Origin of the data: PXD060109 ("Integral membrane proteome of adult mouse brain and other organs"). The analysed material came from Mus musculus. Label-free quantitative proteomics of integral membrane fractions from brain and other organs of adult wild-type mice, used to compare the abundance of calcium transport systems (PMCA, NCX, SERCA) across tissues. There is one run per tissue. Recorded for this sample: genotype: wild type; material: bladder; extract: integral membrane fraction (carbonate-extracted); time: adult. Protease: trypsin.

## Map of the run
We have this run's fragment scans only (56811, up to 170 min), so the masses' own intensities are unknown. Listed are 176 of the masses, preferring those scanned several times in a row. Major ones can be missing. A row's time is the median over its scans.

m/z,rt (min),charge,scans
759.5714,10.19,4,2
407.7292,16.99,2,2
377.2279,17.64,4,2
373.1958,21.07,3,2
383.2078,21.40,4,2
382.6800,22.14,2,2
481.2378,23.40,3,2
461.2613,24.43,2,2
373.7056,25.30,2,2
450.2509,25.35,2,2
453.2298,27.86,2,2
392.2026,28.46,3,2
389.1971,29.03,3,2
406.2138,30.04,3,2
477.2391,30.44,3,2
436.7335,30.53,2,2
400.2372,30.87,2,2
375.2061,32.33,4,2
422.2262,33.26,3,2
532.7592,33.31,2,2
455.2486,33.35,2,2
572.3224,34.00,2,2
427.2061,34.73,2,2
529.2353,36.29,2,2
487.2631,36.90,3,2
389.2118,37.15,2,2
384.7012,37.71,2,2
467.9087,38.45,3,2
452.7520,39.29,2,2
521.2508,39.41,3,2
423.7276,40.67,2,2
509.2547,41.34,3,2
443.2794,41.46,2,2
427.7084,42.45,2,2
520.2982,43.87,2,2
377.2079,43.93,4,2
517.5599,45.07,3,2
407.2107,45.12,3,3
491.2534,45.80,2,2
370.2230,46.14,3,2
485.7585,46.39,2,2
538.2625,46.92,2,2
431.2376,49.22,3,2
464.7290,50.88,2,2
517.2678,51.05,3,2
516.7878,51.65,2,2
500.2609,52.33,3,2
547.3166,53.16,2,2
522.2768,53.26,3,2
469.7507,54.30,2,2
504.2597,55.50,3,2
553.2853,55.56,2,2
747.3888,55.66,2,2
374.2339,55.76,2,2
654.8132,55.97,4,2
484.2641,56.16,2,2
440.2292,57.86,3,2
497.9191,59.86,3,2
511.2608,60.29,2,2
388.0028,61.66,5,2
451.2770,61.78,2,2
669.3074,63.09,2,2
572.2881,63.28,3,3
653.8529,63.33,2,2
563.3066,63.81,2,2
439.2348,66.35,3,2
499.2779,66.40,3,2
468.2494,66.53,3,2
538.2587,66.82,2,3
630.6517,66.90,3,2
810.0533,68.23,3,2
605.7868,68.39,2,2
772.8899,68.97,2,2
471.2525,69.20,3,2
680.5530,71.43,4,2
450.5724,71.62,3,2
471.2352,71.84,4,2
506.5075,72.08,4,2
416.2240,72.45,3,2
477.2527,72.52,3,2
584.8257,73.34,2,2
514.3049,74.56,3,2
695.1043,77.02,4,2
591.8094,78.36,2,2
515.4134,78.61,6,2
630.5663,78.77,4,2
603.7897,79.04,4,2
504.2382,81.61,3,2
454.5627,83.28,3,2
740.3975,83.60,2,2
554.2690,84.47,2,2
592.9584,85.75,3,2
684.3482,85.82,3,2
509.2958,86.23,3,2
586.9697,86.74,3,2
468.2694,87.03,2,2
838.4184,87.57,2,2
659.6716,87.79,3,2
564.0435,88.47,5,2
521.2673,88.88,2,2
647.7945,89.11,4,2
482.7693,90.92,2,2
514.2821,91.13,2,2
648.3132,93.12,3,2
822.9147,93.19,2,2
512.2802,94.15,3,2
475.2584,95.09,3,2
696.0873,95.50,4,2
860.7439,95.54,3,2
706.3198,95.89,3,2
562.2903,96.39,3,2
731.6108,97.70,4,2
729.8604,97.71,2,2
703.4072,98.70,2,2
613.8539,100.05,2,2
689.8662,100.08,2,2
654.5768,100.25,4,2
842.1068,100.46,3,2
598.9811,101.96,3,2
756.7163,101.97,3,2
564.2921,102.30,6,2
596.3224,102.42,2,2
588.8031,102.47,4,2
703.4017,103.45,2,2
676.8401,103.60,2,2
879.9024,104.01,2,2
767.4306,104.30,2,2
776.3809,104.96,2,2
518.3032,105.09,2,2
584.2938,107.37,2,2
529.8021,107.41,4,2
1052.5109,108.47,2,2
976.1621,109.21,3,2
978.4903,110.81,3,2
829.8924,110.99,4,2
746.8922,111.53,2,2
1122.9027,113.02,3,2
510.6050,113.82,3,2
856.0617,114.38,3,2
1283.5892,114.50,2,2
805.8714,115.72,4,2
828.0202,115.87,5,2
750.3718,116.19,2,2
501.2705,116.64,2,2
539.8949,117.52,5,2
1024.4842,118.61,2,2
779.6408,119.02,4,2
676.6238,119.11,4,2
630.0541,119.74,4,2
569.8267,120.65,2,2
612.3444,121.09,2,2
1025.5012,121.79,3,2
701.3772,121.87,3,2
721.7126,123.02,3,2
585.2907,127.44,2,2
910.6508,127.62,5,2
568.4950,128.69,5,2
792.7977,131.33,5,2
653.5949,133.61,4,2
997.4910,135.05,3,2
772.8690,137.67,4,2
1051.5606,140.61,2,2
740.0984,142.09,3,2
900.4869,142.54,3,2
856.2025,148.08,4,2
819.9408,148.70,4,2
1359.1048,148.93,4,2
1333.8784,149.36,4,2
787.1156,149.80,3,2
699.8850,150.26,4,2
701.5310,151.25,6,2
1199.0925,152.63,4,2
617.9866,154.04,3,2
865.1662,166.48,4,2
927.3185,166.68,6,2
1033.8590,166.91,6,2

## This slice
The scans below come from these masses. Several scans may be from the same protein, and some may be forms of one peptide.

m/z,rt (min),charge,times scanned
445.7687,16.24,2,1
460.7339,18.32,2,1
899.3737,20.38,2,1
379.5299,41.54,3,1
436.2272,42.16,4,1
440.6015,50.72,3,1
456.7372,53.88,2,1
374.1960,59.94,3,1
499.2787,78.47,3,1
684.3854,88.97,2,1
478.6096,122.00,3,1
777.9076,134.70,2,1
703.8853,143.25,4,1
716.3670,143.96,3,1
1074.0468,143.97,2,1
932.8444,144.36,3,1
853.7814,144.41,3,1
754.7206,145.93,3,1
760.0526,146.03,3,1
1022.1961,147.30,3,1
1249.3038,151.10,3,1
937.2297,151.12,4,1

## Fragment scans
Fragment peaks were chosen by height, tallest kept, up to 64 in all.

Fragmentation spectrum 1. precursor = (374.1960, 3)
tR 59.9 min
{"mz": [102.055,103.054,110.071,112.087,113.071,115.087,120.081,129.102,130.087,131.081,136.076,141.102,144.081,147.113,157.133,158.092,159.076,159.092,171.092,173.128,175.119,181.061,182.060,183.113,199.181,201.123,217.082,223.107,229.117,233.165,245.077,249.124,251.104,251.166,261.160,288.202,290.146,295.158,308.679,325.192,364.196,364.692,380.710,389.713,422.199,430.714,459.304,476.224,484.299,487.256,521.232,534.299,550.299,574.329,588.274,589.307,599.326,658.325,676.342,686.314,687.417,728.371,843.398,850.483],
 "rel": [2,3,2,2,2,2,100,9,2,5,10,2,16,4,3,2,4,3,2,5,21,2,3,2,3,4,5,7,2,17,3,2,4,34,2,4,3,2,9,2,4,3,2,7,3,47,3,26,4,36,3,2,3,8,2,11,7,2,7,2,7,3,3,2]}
Annotated peaks: 175.12 -> y1 | 288.20 -> y2 | 251.17 -> y4++ | 308.68 -> y5++ | 430.71 -> y7++ | 487.26 -> y8++ | 261.16 -> b2 | 158.09 -> y1-NH3 | 484.30 -> y4-NH3 | 599.33 -> y5-NH3 | 728.37 -> y6-NH3 | 364.20 -> y6-H2O++ | 364.69 -> y6-NH3++ | 843.40 -> y7-NH3 | 422.20 -> y7-NH3++ | 233.17 -> a2 | 201.12 -> int LD-CO | 217.08 -> int DE-CO | 229.12 -> int LD | 245.08 -> int DE | 102.06 -> imm(E) | 112.09 -> imm(R-NH3) | 120.08 -> imm(F)
Putative IDs:
1. FLDEDGRLR (confidence 99%)

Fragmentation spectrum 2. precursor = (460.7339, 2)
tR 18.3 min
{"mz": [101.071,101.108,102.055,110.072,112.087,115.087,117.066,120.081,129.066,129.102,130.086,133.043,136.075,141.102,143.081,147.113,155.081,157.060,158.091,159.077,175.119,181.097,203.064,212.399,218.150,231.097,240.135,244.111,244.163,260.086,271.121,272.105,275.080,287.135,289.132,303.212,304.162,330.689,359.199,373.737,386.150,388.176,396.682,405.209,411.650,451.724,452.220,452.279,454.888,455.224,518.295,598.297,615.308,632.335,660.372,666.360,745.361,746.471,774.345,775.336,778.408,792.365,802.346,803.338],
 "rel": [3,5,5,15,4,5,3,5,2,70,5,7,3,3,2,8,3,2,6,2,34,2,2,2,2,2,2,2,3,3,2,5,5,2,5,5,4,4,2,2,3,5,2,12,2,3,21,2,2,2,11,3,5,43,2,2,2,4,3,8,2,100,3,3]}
Annotated peaks: 175.12 -> y1 | 304.16 -> y2 | 405.21 -> y3 | 518.30 -> y4 | 632.34 -> y5 | 792.37 -> y6 | 289.13 -> b2 | 158.09 -> y1-NH3 | 287.14 -> y2-NH3 | 615.31 -> y5-NH3 | 775.34 -> y6-NH3 | 271.12 -> b2-H2O | 272.11 -> b2-NH3 | 386.15 -> b3-NH3 | 101.11 -> a1 | 451.72 -> precursor-H2O++ | 452.22 -> precursor-NH3++ | 231.10 -> int TE | 275.08 -> int C(cam)N | 102.06 -> imm(E) | 112.09 -> imm(R-NH3) | 133.04 -> imm(C(cam))
Putative IDs:
1. KC(cam)NLTER (confidence 99%)

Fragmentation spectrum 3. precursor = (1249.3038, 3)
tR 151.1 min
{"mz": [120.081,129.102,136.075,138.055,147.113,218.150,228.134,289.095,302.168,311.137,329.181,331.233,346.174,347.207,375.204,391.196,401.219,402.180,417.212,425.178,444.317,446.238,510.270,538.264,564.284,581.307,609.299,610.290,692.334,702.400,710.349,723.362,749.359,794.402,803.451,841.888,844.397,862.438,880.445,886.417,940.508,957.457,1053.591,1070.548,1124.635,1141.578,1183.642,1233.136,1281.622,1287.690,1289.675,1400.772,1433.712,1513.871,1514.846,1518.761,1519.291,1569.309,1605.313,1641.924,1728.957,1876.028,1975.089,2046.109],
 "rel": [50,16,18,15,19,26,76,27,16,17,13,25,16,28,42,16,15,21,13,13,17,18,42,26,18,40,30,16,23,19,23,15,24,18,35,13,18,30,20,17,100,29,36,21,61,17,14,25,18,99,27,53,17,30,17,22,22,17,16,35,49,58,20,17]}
Annotated peaks: 147.11 -> y1 | 218.15 -> y2 | 331.23 -> y3 | 444.32 -> y4 | 702.40 -> y6 | 803.45 -> y7 | 940.51 -> y8 | 1053.59 -> y9 | 1124.64 -> y10 | 1287.69 -> y11 | 1400.77 -> y12 | 1513.87 -> y13 | 1641.92 -> y15 | 1728.96 -> y16 | 1876.03 -> y17 | 1975.09 -> y18 | 2046.11 -> y19 | 1233.14 -> y23++ | 1289.68 -> y24++ | 1433.71 -> y26++ | 1518.76 -> y28++ | 1569.31 -> y29++ | 228.13 -> b3 | 375.20 -> b4 | 538.26 -> b5 | 609.30 -> b6 | 710.35 -> b7 | 880.45 -> b9 | 1281.62 -> b12 | 129.10 -> y1-H2O | 692.33 -> b7-H2O | 749.36 -> b8-H2O | 862.44 -> b9-H2O | 347.21 -> a4 | 510.27 -> a5 | 581.31 -> a6 | 289.10 -> int C(cam)Q | 311.14 -> int FY | 329.18 -> int SAAV | 391.20 -> int VFSG | 402.18 -> int LC(cam)Q | 120.08 -> imm(F) | 136.08 -> imm(Y)
Putative IDs:
1. GGLFYATGLC(cam)QLC(cam)TSAAVFSGALIYAIHTEEILAK (confidence 99%)

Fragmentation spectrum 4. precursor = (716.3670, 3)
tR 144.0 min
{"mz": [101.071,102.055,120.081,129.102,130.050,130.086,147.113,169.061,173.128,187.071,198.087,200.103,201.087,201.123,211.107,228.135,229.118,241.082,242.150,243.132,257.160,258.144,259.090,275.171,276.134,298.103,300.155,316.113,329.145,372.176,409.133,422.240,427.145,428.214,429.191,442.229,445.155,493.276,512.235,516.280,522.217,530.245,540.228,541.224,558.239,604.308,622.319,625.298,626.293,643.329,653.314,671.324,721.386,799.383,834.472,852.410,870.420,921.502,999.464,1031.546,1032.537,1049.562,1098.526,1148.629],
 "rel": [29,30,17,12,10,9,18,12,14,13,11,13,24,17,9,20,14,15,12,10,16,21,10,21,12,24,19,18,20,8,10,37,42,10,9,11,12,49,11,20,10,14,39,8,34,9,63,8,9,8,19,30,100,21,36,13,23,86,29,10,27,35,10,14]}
Annotated peaks: 147.11 -> y1 | 275.17 -> y2 | 422.24 -> y3 | 493.28 -> y4 | 622.32 -> y5 | 721.39 -> y6 | 834.47 -> y7 | 921.50 -> y8 | 1049.56 -> y9 | 1148.63 -> y10 | 187.07 -> b2 | 316.11 -> b3 | 445.16 -> b4 | 558.24 -> b5 | 671.32 -> b6 | 799.38 -> b7 | 870.42 -> b8 | 999.46 -> b9 | 1098.53 -> b10 | 129.10 -> y1-H2O | 130.09 -> y1-NH3 | 257.16 -> y2-H2O | 258.14 -> y2-NH3 | 604.31 -> y5-H2O | 1031.55 -> y9-H2O | 1032.54 -> y9-NH3 | 516.28 -> y9-H2O++ | 169.06 -> b2-H2O | 298.10 -> b3-H2O | 427.15 -> b4-H2O | 540.23 -> b5-H2O | 653.31 -> b6-H2O | 852.41 -> b8-H2O | 102.06 -> a1 | 530.25 -> a5 | 643.33 -> a6 | 173.13 -> int SL-CO | 200.10 -> int QA | 201.09 -> int AE | 201.12 -> int SL | 211.11 -> int EV-H2O | 228.14 -> int VQ | 229.12 -> int EV | 241.08 -> int EE-H2O | 242.15 -> int IQ | 243.13 -> int EL | 259.09 -> int EE | 276.13 -> int FQ | 300.16 -> int AEV | 329.15 -> int QAE | 372.18 -> int EEL | 428.21 -> int QAEV | 442.23 -> int IQAE | 101.07 -> imm(Q) | 120.08 -> imm(F)
Putative IDs:
1. EGEELIQAEVQSLVEAFQK (confidence 99%)

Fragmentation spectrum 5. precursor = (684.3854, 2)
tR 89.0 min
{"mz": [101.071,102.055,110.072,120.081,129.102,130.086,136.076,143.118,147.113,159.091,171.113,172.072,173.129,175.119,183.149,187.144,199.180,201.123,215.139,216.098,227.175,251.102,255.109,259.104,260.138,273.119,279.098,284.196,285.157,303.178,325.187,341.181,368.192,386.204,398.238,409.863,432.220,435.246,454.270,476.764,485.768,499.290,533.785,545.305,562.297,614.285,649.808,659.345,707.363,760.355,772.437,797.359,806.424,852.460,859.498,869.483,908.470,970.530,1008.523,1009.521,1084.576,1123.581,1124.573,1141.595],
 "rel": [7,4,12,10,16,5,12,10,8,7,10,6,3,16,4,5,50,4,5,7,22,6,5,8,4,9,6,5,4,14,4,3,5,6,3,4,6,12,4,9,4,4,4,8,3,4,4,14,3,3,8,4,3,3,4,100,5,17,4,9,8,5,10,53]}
Annotated peaks: 175.12 -> y1 | 303.18 -> y2 | 432.22 -> y3 | 545.31 -> y4 | 659.35 -> y5 | 772.44 -> y6 | 869.48 -> y7 | 435.25 -> y7++ | 970.53 -> y8 | 485.77 -> y8++ | 1084.58 -> y9 | 1141.60 -> y10 | 227.18 -> b2 | 284.20 -> b3 | 398.24 -> b4 | 499.29 -> b5 | 852.46 -> y7-NH3 | 476.76 -> y8-H2O++ | 533.79 -> y9-H2O++ | 1123.58 -> y10-H2O | 1124.57 -> y10-NH3 | 562.30 -> y10-H2O++ | 199.18 -> a2 | 143.12 -> int LG-CO | 171.11 -> int LG | 172.07 -> int GN | 216.10 -> int NT | 255.11 -> int GNT-H2O | 273.12 -> int GNT | 285.16 -> int LGN | 325.19 -> int PLN | 386.20 -> int LGNT | 101.07 -> imm(Q) | 102.06 -> imm(E)
Putative IDs:
1. LLGNTPLNLEQR (confidence 99%)

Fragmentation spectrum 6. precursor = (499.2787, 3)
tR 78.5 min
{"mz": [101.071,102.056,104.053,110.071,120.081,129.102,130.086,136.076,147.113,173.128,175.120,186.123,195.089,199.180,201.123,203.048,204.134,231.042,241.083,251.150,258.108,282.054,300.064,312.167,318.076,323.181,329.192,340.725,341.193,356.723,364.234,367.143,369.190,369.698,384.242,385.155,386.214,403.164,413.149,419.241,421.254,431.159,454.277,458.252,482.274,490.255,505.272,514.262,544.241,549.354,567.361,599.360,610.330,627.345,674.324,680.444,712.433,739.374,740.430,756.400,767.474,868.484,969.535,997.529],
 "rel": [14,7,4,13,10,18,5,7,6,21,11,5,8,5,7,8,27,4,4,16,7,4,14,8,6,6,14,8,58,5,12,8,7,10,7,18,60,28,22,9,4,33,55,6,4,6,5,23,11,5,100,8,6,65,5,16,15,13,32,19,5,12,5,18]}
Annotated peaks: 175.12 -> y1 | 329.19 -> y3 | 386.21 -> y4 | 756.40 -> y7 | 514.26 -> b4 | 627.35 -> b5 | 740.43 -> b6 | 868.48 -> b7 | 997.53 -> b8 | 312.17 -> y3-NH3 | 369.19 -> y4-NH3 | 482.27 -> y5-NH3 | 739.37 -> y7-NH3 | 369.70 -> y7-H2O++ | 120.08 -> b2-NH3++ | 712.43 -> a6 | 969.54 -> a8 | 101.07 -> imm(Q) | 102.06 -> imm(E)
Putative IDs:
1. VREELIQELGPGR (confidence 99%)

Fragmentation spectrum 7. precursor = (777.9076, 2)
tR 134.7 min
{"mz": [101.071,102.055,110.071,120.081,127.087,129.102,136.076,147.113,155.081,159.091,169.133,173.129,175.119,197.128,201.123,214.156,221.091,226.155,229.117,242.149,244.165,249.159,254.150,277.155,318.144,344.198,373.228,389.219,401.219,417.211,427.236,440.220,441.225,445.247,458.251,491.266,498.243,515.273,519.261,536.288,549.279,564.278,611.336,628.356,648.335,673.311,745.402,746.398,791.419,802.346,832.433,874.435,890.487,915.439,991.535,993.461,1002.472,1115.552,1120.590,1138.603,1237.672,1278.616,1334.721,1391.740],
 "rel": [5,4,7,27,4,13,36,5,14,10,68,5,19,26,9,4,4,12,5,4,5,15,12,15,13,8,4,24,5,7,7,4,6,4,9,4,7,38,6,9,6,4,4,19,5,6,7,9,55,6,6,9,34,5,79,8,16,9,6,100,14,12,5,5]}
Annotated peaks: 175.12 -> y1 | 458.25 -> y3 | 515.27 -> y4 | 628.36 -> y5 | 791.42 -> y6 | 890.49 -> y7 | 991.54 -> y8 | 1138.60 -> y9 | 1237.67 -> y10 | 1334.72 -> y11 | 1391.74 -> y12 | 221.09 -> b2 | 318.14 -> b3 | 417.21 -> b4 | 564.28 -> b5 | 441.23 -> y3-NH3 | 498.24 -> y4-NH3 | 1120.59 -> y9-H2O | 389.22 -> a4 | 536.29 -> a5 | 127.09 -> int GP-CO | 155.08 -> int GP | 169.13 -> int PV-CO | 173.13 -> int TV-CO | 197.13 -> int PV | 201.12 -> int TV | 249.16 -> int YL-CO | 254.15 -> int GPV | 277.16 -> int YL | 344.20 -> int PVF | 401.22 -> int GPVF | 445.25 -> int PVFT | 120.08 -> imm(F) | 136.08 -> imm(Y) | 159.09 -> imm(W)
Putative IDs:
1. YGPVFTVYLGPWR (confidence 99%)

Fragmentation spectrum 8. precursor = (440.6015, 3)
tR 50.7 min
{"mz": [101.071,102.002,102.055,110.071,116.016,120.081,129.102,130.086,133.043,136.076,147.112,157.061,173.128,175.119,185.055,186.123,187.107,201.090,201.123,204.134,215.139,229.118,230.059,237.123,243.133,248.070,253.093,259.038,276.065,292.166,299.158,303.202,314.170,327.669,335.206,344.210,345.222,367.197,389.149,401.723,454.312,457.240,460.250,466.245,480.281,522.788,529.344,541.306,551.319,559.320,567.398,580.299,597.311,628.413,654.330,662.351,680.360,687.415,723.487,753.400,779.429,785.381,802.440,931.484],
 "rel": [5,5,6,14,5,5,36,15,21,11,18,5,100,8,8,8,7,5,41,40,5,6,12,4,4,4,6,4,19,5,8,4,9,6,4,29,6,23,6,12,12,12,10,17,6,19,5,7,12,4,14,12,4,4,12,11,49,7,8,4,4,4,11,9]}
Annotated peaks: 175.12 -> y1 | 345.22 -> y3 | 460.25 -> y4 | 597.31 -> y5 | 299.16 -> y5++ | 654.33 -> y6 | 327.67 -> y6++ | 753.40 -> y7 | 454.31 -> b4 | 567.40 -> b5 | 723.49 -> b7 | 120.08 -> b2-NH3++ | 110.07 -> imm(H)
Putative IDs:
1. RVVVLVGHDAVR (confidence 90%)
Probably mixed in: C(cam)DLEDERVVGK (3+), giving 147.11 -> y1 | 204.13 -> y2 | 276.07 -> b2 | 303.20 -> y3 | 389.15 -> b3 | 687.42 -> y6 | 802.44 -> y7 | 931.48 -> y8

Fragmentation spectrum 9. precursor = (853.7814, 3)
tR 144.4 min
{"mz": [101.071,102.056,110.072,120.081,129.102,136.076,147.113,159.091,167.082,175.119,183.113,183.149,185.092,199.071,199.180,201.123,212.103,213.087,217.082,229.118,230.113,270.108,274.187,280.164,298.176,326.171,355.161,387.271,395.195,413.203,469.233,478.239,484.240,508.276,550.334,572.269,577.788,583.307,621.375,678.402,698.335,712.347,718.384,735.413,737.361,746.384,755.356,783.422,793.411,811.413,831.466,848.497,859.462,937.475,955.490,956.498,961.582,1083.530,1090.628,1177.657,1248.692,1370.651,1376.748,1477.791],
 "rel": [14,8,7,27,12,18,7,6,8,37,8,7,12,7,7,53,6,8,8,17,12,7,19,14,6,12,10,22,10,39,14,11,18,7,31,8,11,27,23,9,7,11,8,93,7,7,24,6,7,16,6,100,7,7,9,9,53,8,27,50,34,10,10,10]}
Annotated peaks: nothing assigned
Putative IDs: unassigned

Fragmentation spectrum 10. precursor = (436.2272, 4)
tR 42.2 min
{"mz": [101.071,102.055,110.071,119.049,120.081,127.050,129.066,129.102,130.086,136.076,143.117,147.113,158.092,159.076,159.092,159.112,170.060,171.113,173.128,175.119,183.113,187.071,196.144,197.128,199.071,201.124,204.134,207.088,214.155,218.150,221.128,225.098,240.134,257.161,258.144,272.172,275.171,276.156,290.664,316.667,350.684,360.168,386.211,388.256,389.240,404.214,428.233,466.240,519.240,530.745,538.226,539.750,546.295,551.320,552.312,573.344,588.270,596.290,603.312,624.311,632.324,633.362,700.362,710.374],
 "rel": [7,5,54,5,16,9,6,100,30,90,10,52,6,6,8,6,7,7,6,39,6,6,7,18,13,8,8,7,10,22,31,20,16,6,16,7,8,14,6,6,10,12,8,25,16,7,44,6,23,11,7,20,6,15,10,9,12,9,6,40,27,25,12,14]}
Annotated peaks: 147.11 -> y1 | 218.15 -> y2 | 388.26 -> y4 | 551.32 -> y5 | 225.10 -> b2 | 539.75 -> b10++ | 360.17 -> b10+++ | 596.29 -> b11++ | 129.10 -> y1-H2O | 130.09 -> y1-NH3 | 201.12 -> y2-NH3 | 700.36 -> y13-NH3++ | 207.09 -> b2-H2O | 530.75 -> b10-H2O++ | 404.21 -> int STSK | 538.23 -> int PSHTD | 110.07 -> imm(H) | 136.08 -> imm(Y)
Putative IDs:
1. HSTSKPSHTDIYGLAK (confidence 90%)

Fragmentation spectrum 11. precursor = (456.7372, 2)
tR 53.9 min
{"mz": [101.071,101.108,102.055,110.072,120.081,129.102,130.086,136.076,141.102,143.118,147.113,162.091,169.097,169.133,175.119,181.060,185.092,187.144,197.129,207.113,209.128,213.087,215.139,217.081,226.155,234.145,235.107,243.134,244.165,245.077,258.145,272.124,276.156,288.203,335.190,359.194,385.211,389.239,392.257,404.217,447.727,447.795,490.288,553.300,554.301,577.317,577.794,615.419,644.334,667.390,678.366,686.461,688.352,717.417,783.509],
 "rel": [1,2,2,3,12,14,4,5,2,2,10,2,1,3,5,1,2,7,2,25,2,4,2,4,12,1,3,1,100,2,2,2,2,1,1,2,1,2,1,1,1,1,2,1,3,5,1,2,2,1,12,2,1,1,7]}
Annotated peaks: 147.11 -> y1 | 276.16 -> y2 | 389.24 -> y3 | 490.29 -> y4 | 577.32 -> y5 | 678.37 -> y6 | 235.11 -> b2 | 129.10 -> y1-H2O | 130.09 -> y1-NH3 | 258.15 -> y2-H2O | 404.22 -> y7-H2O++ | 207.11 -> a2 | 447.73 -> precursor-H2O++ | 101.11 -> imm(K) | 102.06 -> imm(E) | 120.08 -> imm(F)
Putative IDs:
1. SFTSTLEK (confidence 99%)

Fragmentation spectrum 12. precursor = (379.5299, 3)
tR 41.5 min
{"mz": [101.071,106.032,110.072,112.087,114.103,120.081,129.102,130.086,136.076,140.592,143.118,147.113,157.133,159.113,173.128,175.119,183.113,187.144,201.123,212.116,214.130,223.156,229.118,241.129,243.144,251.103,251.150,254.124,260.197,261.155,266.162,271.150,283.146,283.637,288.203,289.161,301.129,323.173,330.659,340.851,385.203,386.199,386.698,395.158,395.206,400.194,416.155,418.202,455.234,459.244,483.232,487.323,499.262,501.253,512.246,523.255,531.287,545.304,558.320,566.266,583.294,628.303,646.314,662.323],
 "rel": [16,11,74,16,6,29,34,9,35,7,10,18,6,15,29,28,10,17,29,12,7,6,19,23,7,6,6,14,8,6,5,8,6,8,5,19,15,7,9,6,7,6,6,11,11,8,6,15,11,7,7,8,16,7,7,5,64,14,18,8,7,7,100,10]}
Annotated peaks: 147.11 -> y1 | 395.16 -> y3 | 523.26 -> y4 | 330.66 -> y5++ | 512.25 -> y8++ | 129.10 -> y1-H2O | 130.09 -> y1-NH3 | 110.07 -> imm(H) | 136.08 -> imm(Y)
Putative IDs:
1. LYSIHKPC(triox)K (confidence 70%)

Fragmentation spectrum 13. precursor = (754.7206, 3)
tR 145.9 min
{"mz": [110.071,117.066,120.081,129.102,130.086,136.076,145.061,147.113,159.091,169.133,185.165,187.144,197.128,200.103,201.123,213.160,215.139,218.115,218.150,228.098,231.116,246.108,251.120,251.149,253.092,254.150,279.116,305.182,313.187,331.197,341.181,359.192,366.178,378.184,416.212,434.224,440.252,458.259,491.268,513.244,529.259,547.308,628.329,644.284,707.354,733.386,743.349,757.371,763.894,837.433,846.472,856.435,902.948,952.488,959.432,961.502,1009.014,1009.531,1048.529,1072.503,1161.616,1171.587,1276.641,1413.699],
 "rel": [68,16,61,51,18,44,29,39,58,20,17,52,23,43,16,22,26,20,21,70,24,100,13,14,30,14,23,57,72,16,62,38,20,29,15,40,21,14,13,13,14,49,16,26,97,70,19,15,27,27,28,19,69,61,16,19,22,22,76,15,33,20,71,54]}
Annotated peaks: 147.11 -> y1 | 218.15 -> y2 | 305.18 -> y3 | 434.22 -> y4 | 547.31 -> y5 | 733.39 -> y6 | 846.47 -> y7 | 961.50 -> y8 | 1048.53 -> y9 | 1161.62 -> y10 | 1276.64 -> y11 | 1413.70 -> y12 | 707.35 -> y12++ | 763.89 -> y13++ | 837.43 -> y14++ | 902.95 -> y15++ | 952.49 -> y16++ | 145.06 -> b2 | 246.11 -> b3 | 359.19 -> b4 | 458.26 -> b5 | 129.10 -> y1-H2O | 130.09 -> y1-NH3 | 201.12 -> y2-NH3 | 416.21 -> y4-H2O | 228.10 -> b3-H2O | 341.18 -> b4-H2O | 440.25 -> b5-H2O | 117.07 -> a2 | 218.12 -> a3 | 331.20 -> a4 | 185.17 -> int LV-CO | 187.14 -> int TL-CO | 197.13 -> int TL-H2O | 213.16 -> int LV | 215.14 -> int TL | 231.12 -> int VM | 251.12 -> int MF-CO | 251.15 -> int IH | 253.09 -> int HD | 279.12 -> int MF | 366.18 -> int IHD | 378.18 -> int VMF | 491.27 -> int LVMF | 513.24 -> int FIHD | 529.26 -> int MFIH | 110.07 -> imm(H) | 120.08 -> imm(F) | 159.09 -> imm(W)
Putative IDs:
1. SGTLVMFIHDISDIWLESAK (confidence 99%)

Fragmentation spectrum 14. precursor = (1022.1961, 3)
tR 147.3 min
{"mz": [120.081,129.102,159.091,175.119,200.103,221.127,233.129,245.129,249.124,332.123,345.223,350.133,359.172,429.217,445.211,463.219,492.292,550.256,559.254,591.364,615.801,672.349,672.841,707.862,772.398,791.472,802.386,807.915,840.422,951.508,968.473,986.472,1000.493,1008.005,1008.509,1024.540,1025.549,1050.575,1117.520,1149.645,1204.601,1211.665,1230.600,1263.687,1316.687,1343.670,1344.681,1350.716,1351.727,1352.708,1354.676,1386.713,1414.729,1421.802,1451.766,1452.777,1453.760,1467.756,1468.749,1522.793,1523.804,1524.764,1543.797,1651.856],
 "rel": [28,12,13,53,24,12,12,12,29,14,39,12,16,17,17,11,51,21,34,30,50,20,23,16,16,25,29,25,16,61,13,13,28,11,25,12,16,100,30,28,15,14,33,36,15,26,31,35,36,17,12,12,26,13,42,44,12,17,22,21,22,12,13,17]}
Annotated peaks: 175.12 -> y1 | 345.22 -> y3 | 492.29 -> y4 | 591.36 -> y5 | 791.47 -> y7 | 951.51 -> y8 | 1050.58 -> y9 | 1149.65 -> y10 | 1263.69 -> y11 | 1350.72 -> y12 | 1451.77 -> y13 | 1522.79 -> y14 | 802.39 -> b7 | 986.47 -> b9 | 1117.52 -> b10 | 559.25 -> b10++ | 1230.60 -> b11 | 615.80 -> b11++ | 1343.67 -> b12 | 672.35 -> b12++ | 1414.73 -> b13 | 707.86 -> b13++ | 1008.01 -> b19++ | 968.47 -> b9-H2O | 550.26 -> b10-H2O++ | 1524.76 -> b14-H2O | 1386.71 -> a13 | 200.10 -> int AQ | 245.13 -> int PF | 359.17 -> int PFN | 429.22 -> int PSML | 120.08 -> imm(F) | 1008.51 -> b19++ iso1 | 1344.68 -> b12 iso1 | 1351.73 -> y12 iso1 | 1452.78 -> y13 iso1 | 1523.80 -> y14 iso1
Putative IDs:
1. TEGRPFNPSMLLAQATSNVVC(cam)SLVFGIR (confidence 99%)

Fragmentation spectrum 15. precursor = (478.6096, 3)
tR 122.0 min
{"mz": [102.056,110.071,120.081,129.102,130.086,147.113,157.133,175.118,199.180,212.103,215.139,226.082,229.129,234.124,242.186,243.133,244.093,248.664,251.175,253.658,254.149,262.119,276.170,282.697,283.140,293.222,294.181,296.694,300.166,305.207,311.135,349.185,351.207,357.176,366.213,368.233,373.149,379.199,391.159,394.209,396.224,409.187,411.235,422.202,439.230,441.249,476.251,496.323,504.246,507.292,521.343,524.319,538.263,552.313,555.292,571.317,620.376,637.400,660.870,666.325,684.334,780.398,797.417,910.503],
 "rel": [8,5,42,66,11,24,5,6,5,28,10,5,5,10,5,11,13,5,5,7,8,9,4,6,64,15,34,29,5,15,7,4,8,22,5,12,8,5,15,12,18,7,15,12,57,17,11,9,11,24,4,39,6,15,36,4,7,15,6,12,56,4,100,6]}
Annotated peaks: 147.11 -> y1 | 294.18 -> y2 | 441.25 -> y3 | 555.29 -> y4 | 684.33 -> y5 | 797.42 -> y6 | 910.50 -> y7 | 660.87 -> y11++ | 242.19 -> b2 | 524.32 -> b5 | 637.40 -> b6 | 129.10 -> y1-H2O | 130.09 -> y1-NH3 | 276.17 -> y2-H2O | 538.26 -> y4-NH3 | 666.33 -> y5-H2O | 780.40 -> y6-NH3 | 507.29 -> b5-NH3 | 253.66 -> b5-H2O++ | 254.15 -> b5-NH3++ | 620.38 -> b6-NH3 | 496.32 -> a5 | 212.10 -> int PN | 215.14 -> int LE-CO | 226.08 -> int EN-H2O | 234.12 -> int NF-CO | 243.13 -> int LE | 244.09 -> int EN | 262.12 -> int NF | 283.14 -> int PNA | 357.18 -> int LEN | 373.15 -> int ENF-H2O | 391.16 -> int ENF | 396.22 -> int PNAI | 409.19 -> int NFF | 411.24 -> int KPNA | 504.25 -> int LENF | 102.06 -> imm(E) | 120.08 -> imm(F)
Putative IDs:
1. IKPNAILENFFK (confidence 99%)

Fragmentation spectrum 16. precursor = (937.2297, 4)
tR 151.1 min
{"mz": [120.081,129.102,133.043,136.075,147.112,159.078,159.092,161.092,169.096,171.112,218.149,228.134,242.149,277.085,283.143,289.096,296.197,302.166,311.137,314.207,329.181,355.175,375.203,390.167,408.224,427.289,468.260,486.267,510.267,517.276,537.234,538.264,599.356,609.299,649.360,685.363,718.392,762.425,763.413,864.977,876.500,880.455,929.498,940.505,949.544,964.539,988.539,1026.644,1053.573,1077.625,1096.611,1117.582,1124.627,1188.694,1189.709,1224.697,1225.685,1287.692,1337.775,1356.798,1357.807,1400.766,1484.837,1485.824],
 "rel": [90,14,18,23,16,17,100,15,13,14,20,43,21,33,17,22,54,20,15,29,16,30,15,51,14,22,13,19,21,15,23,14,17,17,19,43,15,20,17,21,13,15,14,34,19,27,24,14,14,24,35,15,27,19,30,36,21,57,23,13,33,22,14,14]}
The same neutral mass as scan 3, in a different charge state and at about the same time. Recurring here: that scan's b6, b9, y1, y2, y8, y10, y11 and y12.
Annotated peaks: 147.11 -> y1 | 218.15 -> y2 | 940.51 -> y8 | 1124.63 -> y10 | 1287.69 -> y11 | 1400.77 -> y12 | 864.98 -> y16++ | 228.13 -> b3 | 375.20 -> b4 | 538.26 -> b5 | 609.30 -> b6 | 880.46 -> b9 | 129.10 -> y1-H2O | 314.21 -> y3-NH3 | 427.29 -> y4-NH3 | 929.50 -> y17-H2O++ | 510.27 -> a5 | 242.15 -> int AAV | 329.18 -> int SAAV | 120.08 -> imm(F) | 133.04 -> imm(C(cam)) | 136.08 -> imm(Y)
Putative IDs:
1. GGLFYATGLC(cam)QLC(cam)TSAAVFSGALIYAIHTEEILAK (confidence 90%)

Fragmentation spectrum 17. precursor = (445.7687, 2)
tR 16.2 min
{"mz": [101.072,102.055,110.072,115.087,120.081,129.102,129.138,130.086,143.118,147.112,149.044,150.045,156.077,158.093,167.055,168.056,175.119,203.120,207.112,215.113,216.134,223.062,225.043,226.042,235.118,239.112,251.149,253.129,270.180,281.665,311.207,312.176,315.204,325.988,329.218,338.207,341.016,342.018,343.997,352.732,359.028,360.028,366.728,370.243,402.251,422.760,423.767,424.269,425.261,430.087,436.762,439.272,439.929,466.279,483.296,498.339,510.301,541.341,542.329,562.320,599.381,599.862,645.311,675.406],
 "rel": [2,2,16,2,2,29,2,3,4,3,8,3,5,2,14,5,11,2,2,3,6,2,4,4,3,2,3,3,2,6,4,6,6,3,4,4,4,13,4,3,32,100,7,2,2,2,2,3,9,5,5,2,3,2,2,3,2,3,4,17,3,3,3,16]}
Annotated peaks: 175.12 -> y1 | 312.18 -> y2 | 425.26 -> y3 | 562.32 -> y4 | 281.67 -> y4++ | 675.41 -> y5 | 338.21 -> y5++ | 402.25 -> y6++ | 216.13 -> b2 | 329.22 -> b3 | 466.28 -> b4 | 158.09 -> y1-NH3 | 311.21 -> b3-H2O | 436.76 -> precursor-H2O++ | 110.07 -> imm(H)
Putative IDs:
1. SKLHIHR (confidence 99%)

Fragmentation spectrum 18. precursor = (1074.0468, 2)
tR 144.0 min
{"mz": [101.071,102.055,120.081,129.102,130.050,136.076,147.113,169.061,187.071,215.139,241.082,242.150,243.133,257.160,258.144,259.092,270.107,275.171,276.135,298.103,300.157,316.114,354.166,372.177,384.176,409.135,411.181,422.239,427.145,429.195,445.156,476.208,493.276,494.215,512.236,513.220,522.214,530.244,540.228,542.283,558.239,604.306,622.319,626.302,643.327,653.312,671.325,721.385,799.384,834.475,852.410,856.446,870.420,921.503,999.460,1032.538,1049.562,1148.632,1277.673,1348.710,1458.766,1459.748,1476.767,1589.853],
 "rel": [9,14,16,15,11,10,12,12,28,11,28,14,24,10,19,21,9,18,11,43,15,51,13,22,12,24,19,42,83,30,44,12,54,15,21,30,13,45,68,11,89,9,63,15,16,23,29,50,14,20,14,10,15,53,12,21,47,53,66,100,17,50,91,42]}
The same neutral mass as scan 4, at another charge and at about the same time. The peaks in common include scan 4's y3, y4, y5, y6, y7, y8, y9 and y10.
Annotated peaks: 147.11 -> y1 | 275.17 -> y2 | 422.24 -> y3 | 493.28 -> y4 | 622.32 -> y5 | 721.39 -> y6 | 834.48 -> y7 | 921.50 -> y8 | 1049.56 -> y9 | 1148.63 -> y10 | 1277.67 -> y11 | 1348.71 -> y12 | 1476.77 -> y13 | 1589.85 -> y14 | 187.07 -> b2 | 316.11 -> b3 | 445.16 -> b4 | 558.24 -> b5 | 671.33 -> b6 | 799.38 -> b7 | 870.42 -> b8 | 999.46 -> b9 | 129.10 -> y1-H2O | 257.16 -> y2-H2O | 258.14 -> y2-NH3 | 604.31 -> y5-H2O | 1032.54 -> y9-NH3 | 1458.77 -> y13-H2O | 1459.75 -> y13-NH3 | 169.06 -> b2-H2O | 298.10 -> b3-H2O | 427.15 -> b4-H2O | 540.23 -> b5-H2O | 653.31 -> b6-H2O | 852.41 -> b8-H2O | 102.06 -> a1 | 530.24 -> a5 | 643.33 -> a6 | 215.14 -> int EL-CO | 241.08 -> int EE-H2O | 242.15 -> int IQ | 243.13 -> int EL | 259.09 -> int EE | 276.14 -> int FQ | 300.16 -> int AEV | 354.17 -> int EEL-H2O | 372.18 -> int EEL | 429.20 -> int GEEL | 101.07 -> imm(Q) | 120.08 -> imm(F)
Putative IDs:
1. EGEELIQAEVQSLVEAFQK (confidence 99%)

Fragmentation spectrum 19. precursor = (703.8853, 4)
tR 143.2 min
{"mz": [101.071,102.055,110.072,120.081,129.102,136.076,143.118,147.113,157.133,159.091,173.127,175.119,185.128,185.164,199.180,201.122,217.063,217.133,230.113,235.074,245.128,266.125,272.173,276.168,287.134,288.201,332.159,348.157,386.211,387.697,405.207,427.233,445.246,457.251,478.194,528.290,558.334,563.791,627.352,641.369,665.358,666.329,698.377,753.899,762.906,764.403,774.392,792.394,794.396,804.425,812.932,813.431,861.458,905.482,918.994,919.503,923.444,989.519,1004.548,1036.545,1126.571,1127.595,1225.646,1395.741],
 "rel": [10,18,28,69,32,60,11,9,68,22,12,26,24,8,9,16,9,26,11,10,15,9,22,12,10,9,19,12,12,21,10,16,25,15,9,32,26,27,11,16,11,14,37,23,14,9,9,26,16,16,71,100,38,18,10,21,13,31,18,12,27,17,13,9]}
Annotated peaks: 175.12 -> y1 | 272.17 -> y2 | 386.21 -> y3 | 457.25 -> y4 | 528.29 -> y5 | 641.37 -> y6 | 804.43 -> y7 | 861.46 -> y8 | 989.52 -> y9 | 1126.57 -> y10 | 563.79 -> y10++ | 1225.65 -> y11 | 1395.74 -> y13 | 698.38 -> y13++ | 812.93 -> y15++ | 918.99 -> y17++ | 185.13 -> b2 | 753.90 -> y14-NH3++ | 157.13 -> a2 | 173.13 -> int SL-CO | 201.12 -> int SL | 217.06 -> int SM(ox)-H2O | 217.13 -> int PF-CO | 230.11 -> int TQ | 235.07 -> int SM(ox) | 245.13 -> int PF | 266.13 -> int HQ | 287.13 -> int TQG | 332.16 -> int PFS | 348.16 -> int ISM(ox) | 445.25 -> int LPFS | 101.07 -> imm(Q) | 110.07 -> imm(H) | 120.08 -> imm(F) | 136.08 -> imm(Y) | 813.43 -> y15++ iso1 | 919.50 -> y17++ iso1
Putative IDs:
1. ALPFSLISM(ox)LVTQGLVHQGYLAANPR (confidence 98%)

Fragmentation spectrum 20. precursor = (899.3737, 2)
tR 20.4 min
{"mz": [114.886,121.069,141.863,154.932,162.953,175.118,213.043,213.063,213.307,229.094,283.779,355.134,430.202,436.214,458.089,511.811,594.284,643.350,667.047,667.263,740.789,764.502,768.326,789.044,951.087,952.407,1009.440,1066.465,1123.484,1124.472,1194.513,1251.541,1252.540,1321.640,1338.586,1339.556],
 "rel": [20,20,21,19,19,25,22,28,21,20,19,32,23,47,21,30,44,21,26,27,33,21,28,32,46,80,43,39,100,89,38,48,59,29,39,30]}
Annotated peaks: 175.12 -> y1 | 436.21 -> y4 | 594.28 -> y6 | 768.33 -> y7 | 952.41 -> y9 | 1009.44 -> y10 | 1066.47 -> y11 | 1123.48 -> y12 | 1194.51 -> y13 | 1251.54 -> y14 | 1338.59 -> y15 | 355.13 -> b6-H2O | 229.09 -> int GGGG | 1252.54 -> y14 iso1
Putative IDs:
1. SGGGGGSSGAGGGPSC(pam)GTSSSR (confidence 90%)

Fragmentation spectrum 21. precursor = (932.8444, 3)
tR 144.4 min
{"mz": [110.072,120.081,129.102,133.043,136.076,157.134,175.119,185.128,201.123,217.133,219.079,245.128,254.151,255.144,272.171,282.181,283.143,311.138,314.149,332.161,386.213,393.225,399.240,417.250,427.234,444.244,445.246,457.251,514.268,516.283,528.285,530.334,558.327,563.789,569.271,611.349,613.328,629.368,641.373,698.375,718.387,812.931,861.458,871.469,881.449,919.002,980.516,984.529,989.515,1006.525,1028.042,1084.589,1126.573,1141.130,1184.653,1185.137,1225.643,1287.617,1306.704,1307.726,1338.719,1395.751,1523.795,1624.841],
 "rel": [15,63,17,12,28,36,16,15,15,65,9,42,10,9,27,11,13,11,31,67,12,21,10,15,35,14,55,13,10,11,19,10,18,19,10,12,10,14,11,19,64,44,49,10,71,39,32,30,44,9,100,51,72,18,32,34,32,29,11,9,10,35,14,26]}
Against scan 19, this peptide measures about 16.00 Da lighter. Shared peaks include that scan's y9, y10, y10++, y11, y13, y13++, y15++ and y17++.
Annotated peaks: 175.12 -> y1 | 272.17 -> y2 | 386.21 -> y3 | 457.25 -> y4 | 528.29 -> y5 | 641.37 -> y6 | 861.46 -> y8 | 989.52 -> y9 | 1126.57 -> y10 | 563.79 -> y10++ | 1225.64 -> y11 | 613.33 -> y11++ | 1338.72 -> y12 | 1395.75 -> y13 | 698.38 -> y13++ | 1523.80 -> y14 | 1624.84 -> y15 | 812.93 -> y15++ | 919.00 -> y17++ | 984.53 -> y18++ | 1028.04 -> y19++ | 1084.59 -> y20++ | 1141.13 -> y21++ | 1184.65 -> y22++ | 1306.70 -> y24++ | 871.47 -> y24+++ | 185.13 -> b2 | 282.18 -> b3 | 516.28 -> b5 | 629.37 -> b6 | 255.14 -> y2-NH3 | 611.35 -> b6-H2O | 157.13 -> a2 | 201.12 -> int SL | 217.13 -> int PF-CO | 219.08 -> int SM | 245.13 -> int PF | 314.15 -> int PFS-H2O | 332.16 -> int PFS | 445.25 -> int LPFS | 558.33 -> int PFSLI | 110.07 -> imm(H) | 120.08 -> imm(F) | 136.08 -> imm(Y)
Putative IDs:
1. ALPFSLISMLVTQGLVHQGYLAANPR (confidence 99%)

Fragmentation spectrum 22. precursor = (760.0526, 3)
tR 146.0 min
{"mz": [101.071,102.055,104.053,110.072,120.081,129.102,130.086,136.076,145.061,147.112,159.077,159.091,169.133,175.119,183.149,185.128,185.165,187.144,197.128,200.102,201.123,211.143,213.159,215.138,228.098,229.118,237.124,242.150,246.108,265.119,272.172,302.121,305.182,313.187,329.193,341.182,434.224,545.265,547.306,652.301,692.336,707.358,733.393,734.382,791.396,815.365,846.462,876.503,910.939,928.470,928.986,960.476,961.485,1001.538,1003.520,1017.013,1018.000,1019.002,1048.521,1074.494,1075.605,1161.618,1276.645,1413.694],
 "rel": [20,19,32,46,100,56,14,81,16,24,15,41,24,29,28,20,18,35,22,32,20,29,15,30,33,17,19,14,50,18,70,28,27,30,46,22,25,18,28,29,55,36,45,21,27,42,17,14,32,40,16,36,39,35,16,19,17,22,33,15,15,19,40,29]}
Relative to scan 13, this peptide measures about 16.00 Da heavier. The peaks in common include scan 13's y6, y7, y8, y9, y10, y11, y12 and y12++. Moved by the same mass, divided by the ion's charge: that scan's y15++ to 910.94, y16++ to 960.48.
Annotated peaks: 147.11 -> y1 | 305.18 -> y3 | 434.22 -> y4 | 547.31 -> y5 | 733.39 -> y6 | 846.46 -> y7 | 961.49 -> y8 | 1048.52 -> y9 | 1161.62 -> y10 | 1276.65 -> y11 | 1413.69 -> y12 | 707.36 -> y12++ | 910.94 -> y15++ | 960.48 -> y16++ | 1017.01 -> y17++ | 145.06 -> b2 | 246.11 -> b3 | 129.10 -> y1-H2O | 130.09 -> y1-NH3 | 201.12 -> y2-NH3 | 228.10 -> b3-H2O | 341.18 -> b4-H2O | 159.08 -> int GT | 185.17 -> int LV-CO | 187.14 -> int TL-CO | 197.13 -> int TL-H2O | 213.16 -> int LV | 215.14 -> int TL | 229.12 -> int DI | 102.06 -> imm(E) | 104.05 -> imm(M) | 110.07 -> imm(H) | 120.08 -> imm(F) | 159.09 -> imm(W)
Putative IDs:
1. SGTLVM(ox)FIHDISDIWLESAK (confidence 99%)

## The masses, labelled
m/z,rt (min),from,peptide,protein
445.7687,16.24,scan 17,SKLHIHR,Ociad2
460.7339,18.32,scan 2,KC(cam)NLTER,Cers3
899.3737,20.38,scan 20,SGGGGGSSGAGGGPSC(pam)GTSSSR,Spcs2
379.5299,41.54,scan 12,LYSIHKPC(triox)K (uncertain),"Mfap2, if the peptide is right"
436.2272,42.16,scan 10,HSTSKPSHTDIYGLAK,Cers3
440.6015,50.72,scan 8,RVVVLVGHDAVR,Cyp2s1
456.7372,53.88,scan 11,SFTSTLEK,Kiaa2013
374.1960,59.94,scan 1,FLDEDGRLR,Cyp2s1
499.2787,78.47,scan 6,VREELIQELGPGR,Cyp2s1
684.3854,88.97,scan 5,LLGNTPLNLEQR,Adgre5
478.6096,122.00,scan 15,IKPNAILENFFK,Cers3
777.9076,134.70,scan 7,YGPVFTVYLGPWR,Cyp2s1
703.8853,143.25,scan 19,ALPFSLISM(ox)LVTQGLVHQGYLAANPR,Ociad2
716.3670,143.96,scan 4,EGEELIQAEVQSLVEAFQK,Cyp2s1
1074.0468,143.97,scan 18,EGEELIQAEVQSLVEAFQK,Cyp2s1
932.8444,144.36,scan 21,ALPFSLISMLVTQGLVHQGYLAANPR,Ociad2
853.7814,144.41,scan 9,unassigned,-
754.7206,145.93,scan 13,SGTLVMFIHDISDIWLESAK,Cers3
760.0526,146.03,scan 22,SGTLVM(ox)FIHDISDIWLESAK,Cers3
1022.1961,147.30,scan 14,TEGRPFNPSMLLAQATSNVVC(cam)SLVFGIR,Cyp2s1
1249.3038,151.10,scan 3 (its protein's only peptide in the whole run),GGLFYATGLC(cam)QLC(cam)TSAAVFSGALIYAIHTEEILAK,Emp3 (rests on one peptide)
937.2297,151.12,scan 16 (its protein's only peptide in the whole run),GGLFYATGLC(cam)QLC(cam)TSAAVFSGALIYAIHTEEILAK,Emp3 (rests on one peptide)

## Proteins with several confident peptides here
- Scans 1, 4, 6, 7, 8, 14 and 18: 6 peptides of Cytochrome P450 2S1 (Cyp2s1, Q9DBX6). These scans cover residues 65-89, 145-191, 329-341 and 418-426 of its 501 residues.
- Scans 2, 10, 13, 15 and 22: 4 peptides of Ceramide synthase 3 (Cers3, Q1A3B0). These scans cover residues 77-111 and 230-249 of its 383 residues.
- Scans 17, 19 and 21: 2 peptides of OCIA domain-containing protein 2 (Ociad2, Q9D8W7). These scans cover residues 30-36 and 55-80 of its 154 residues.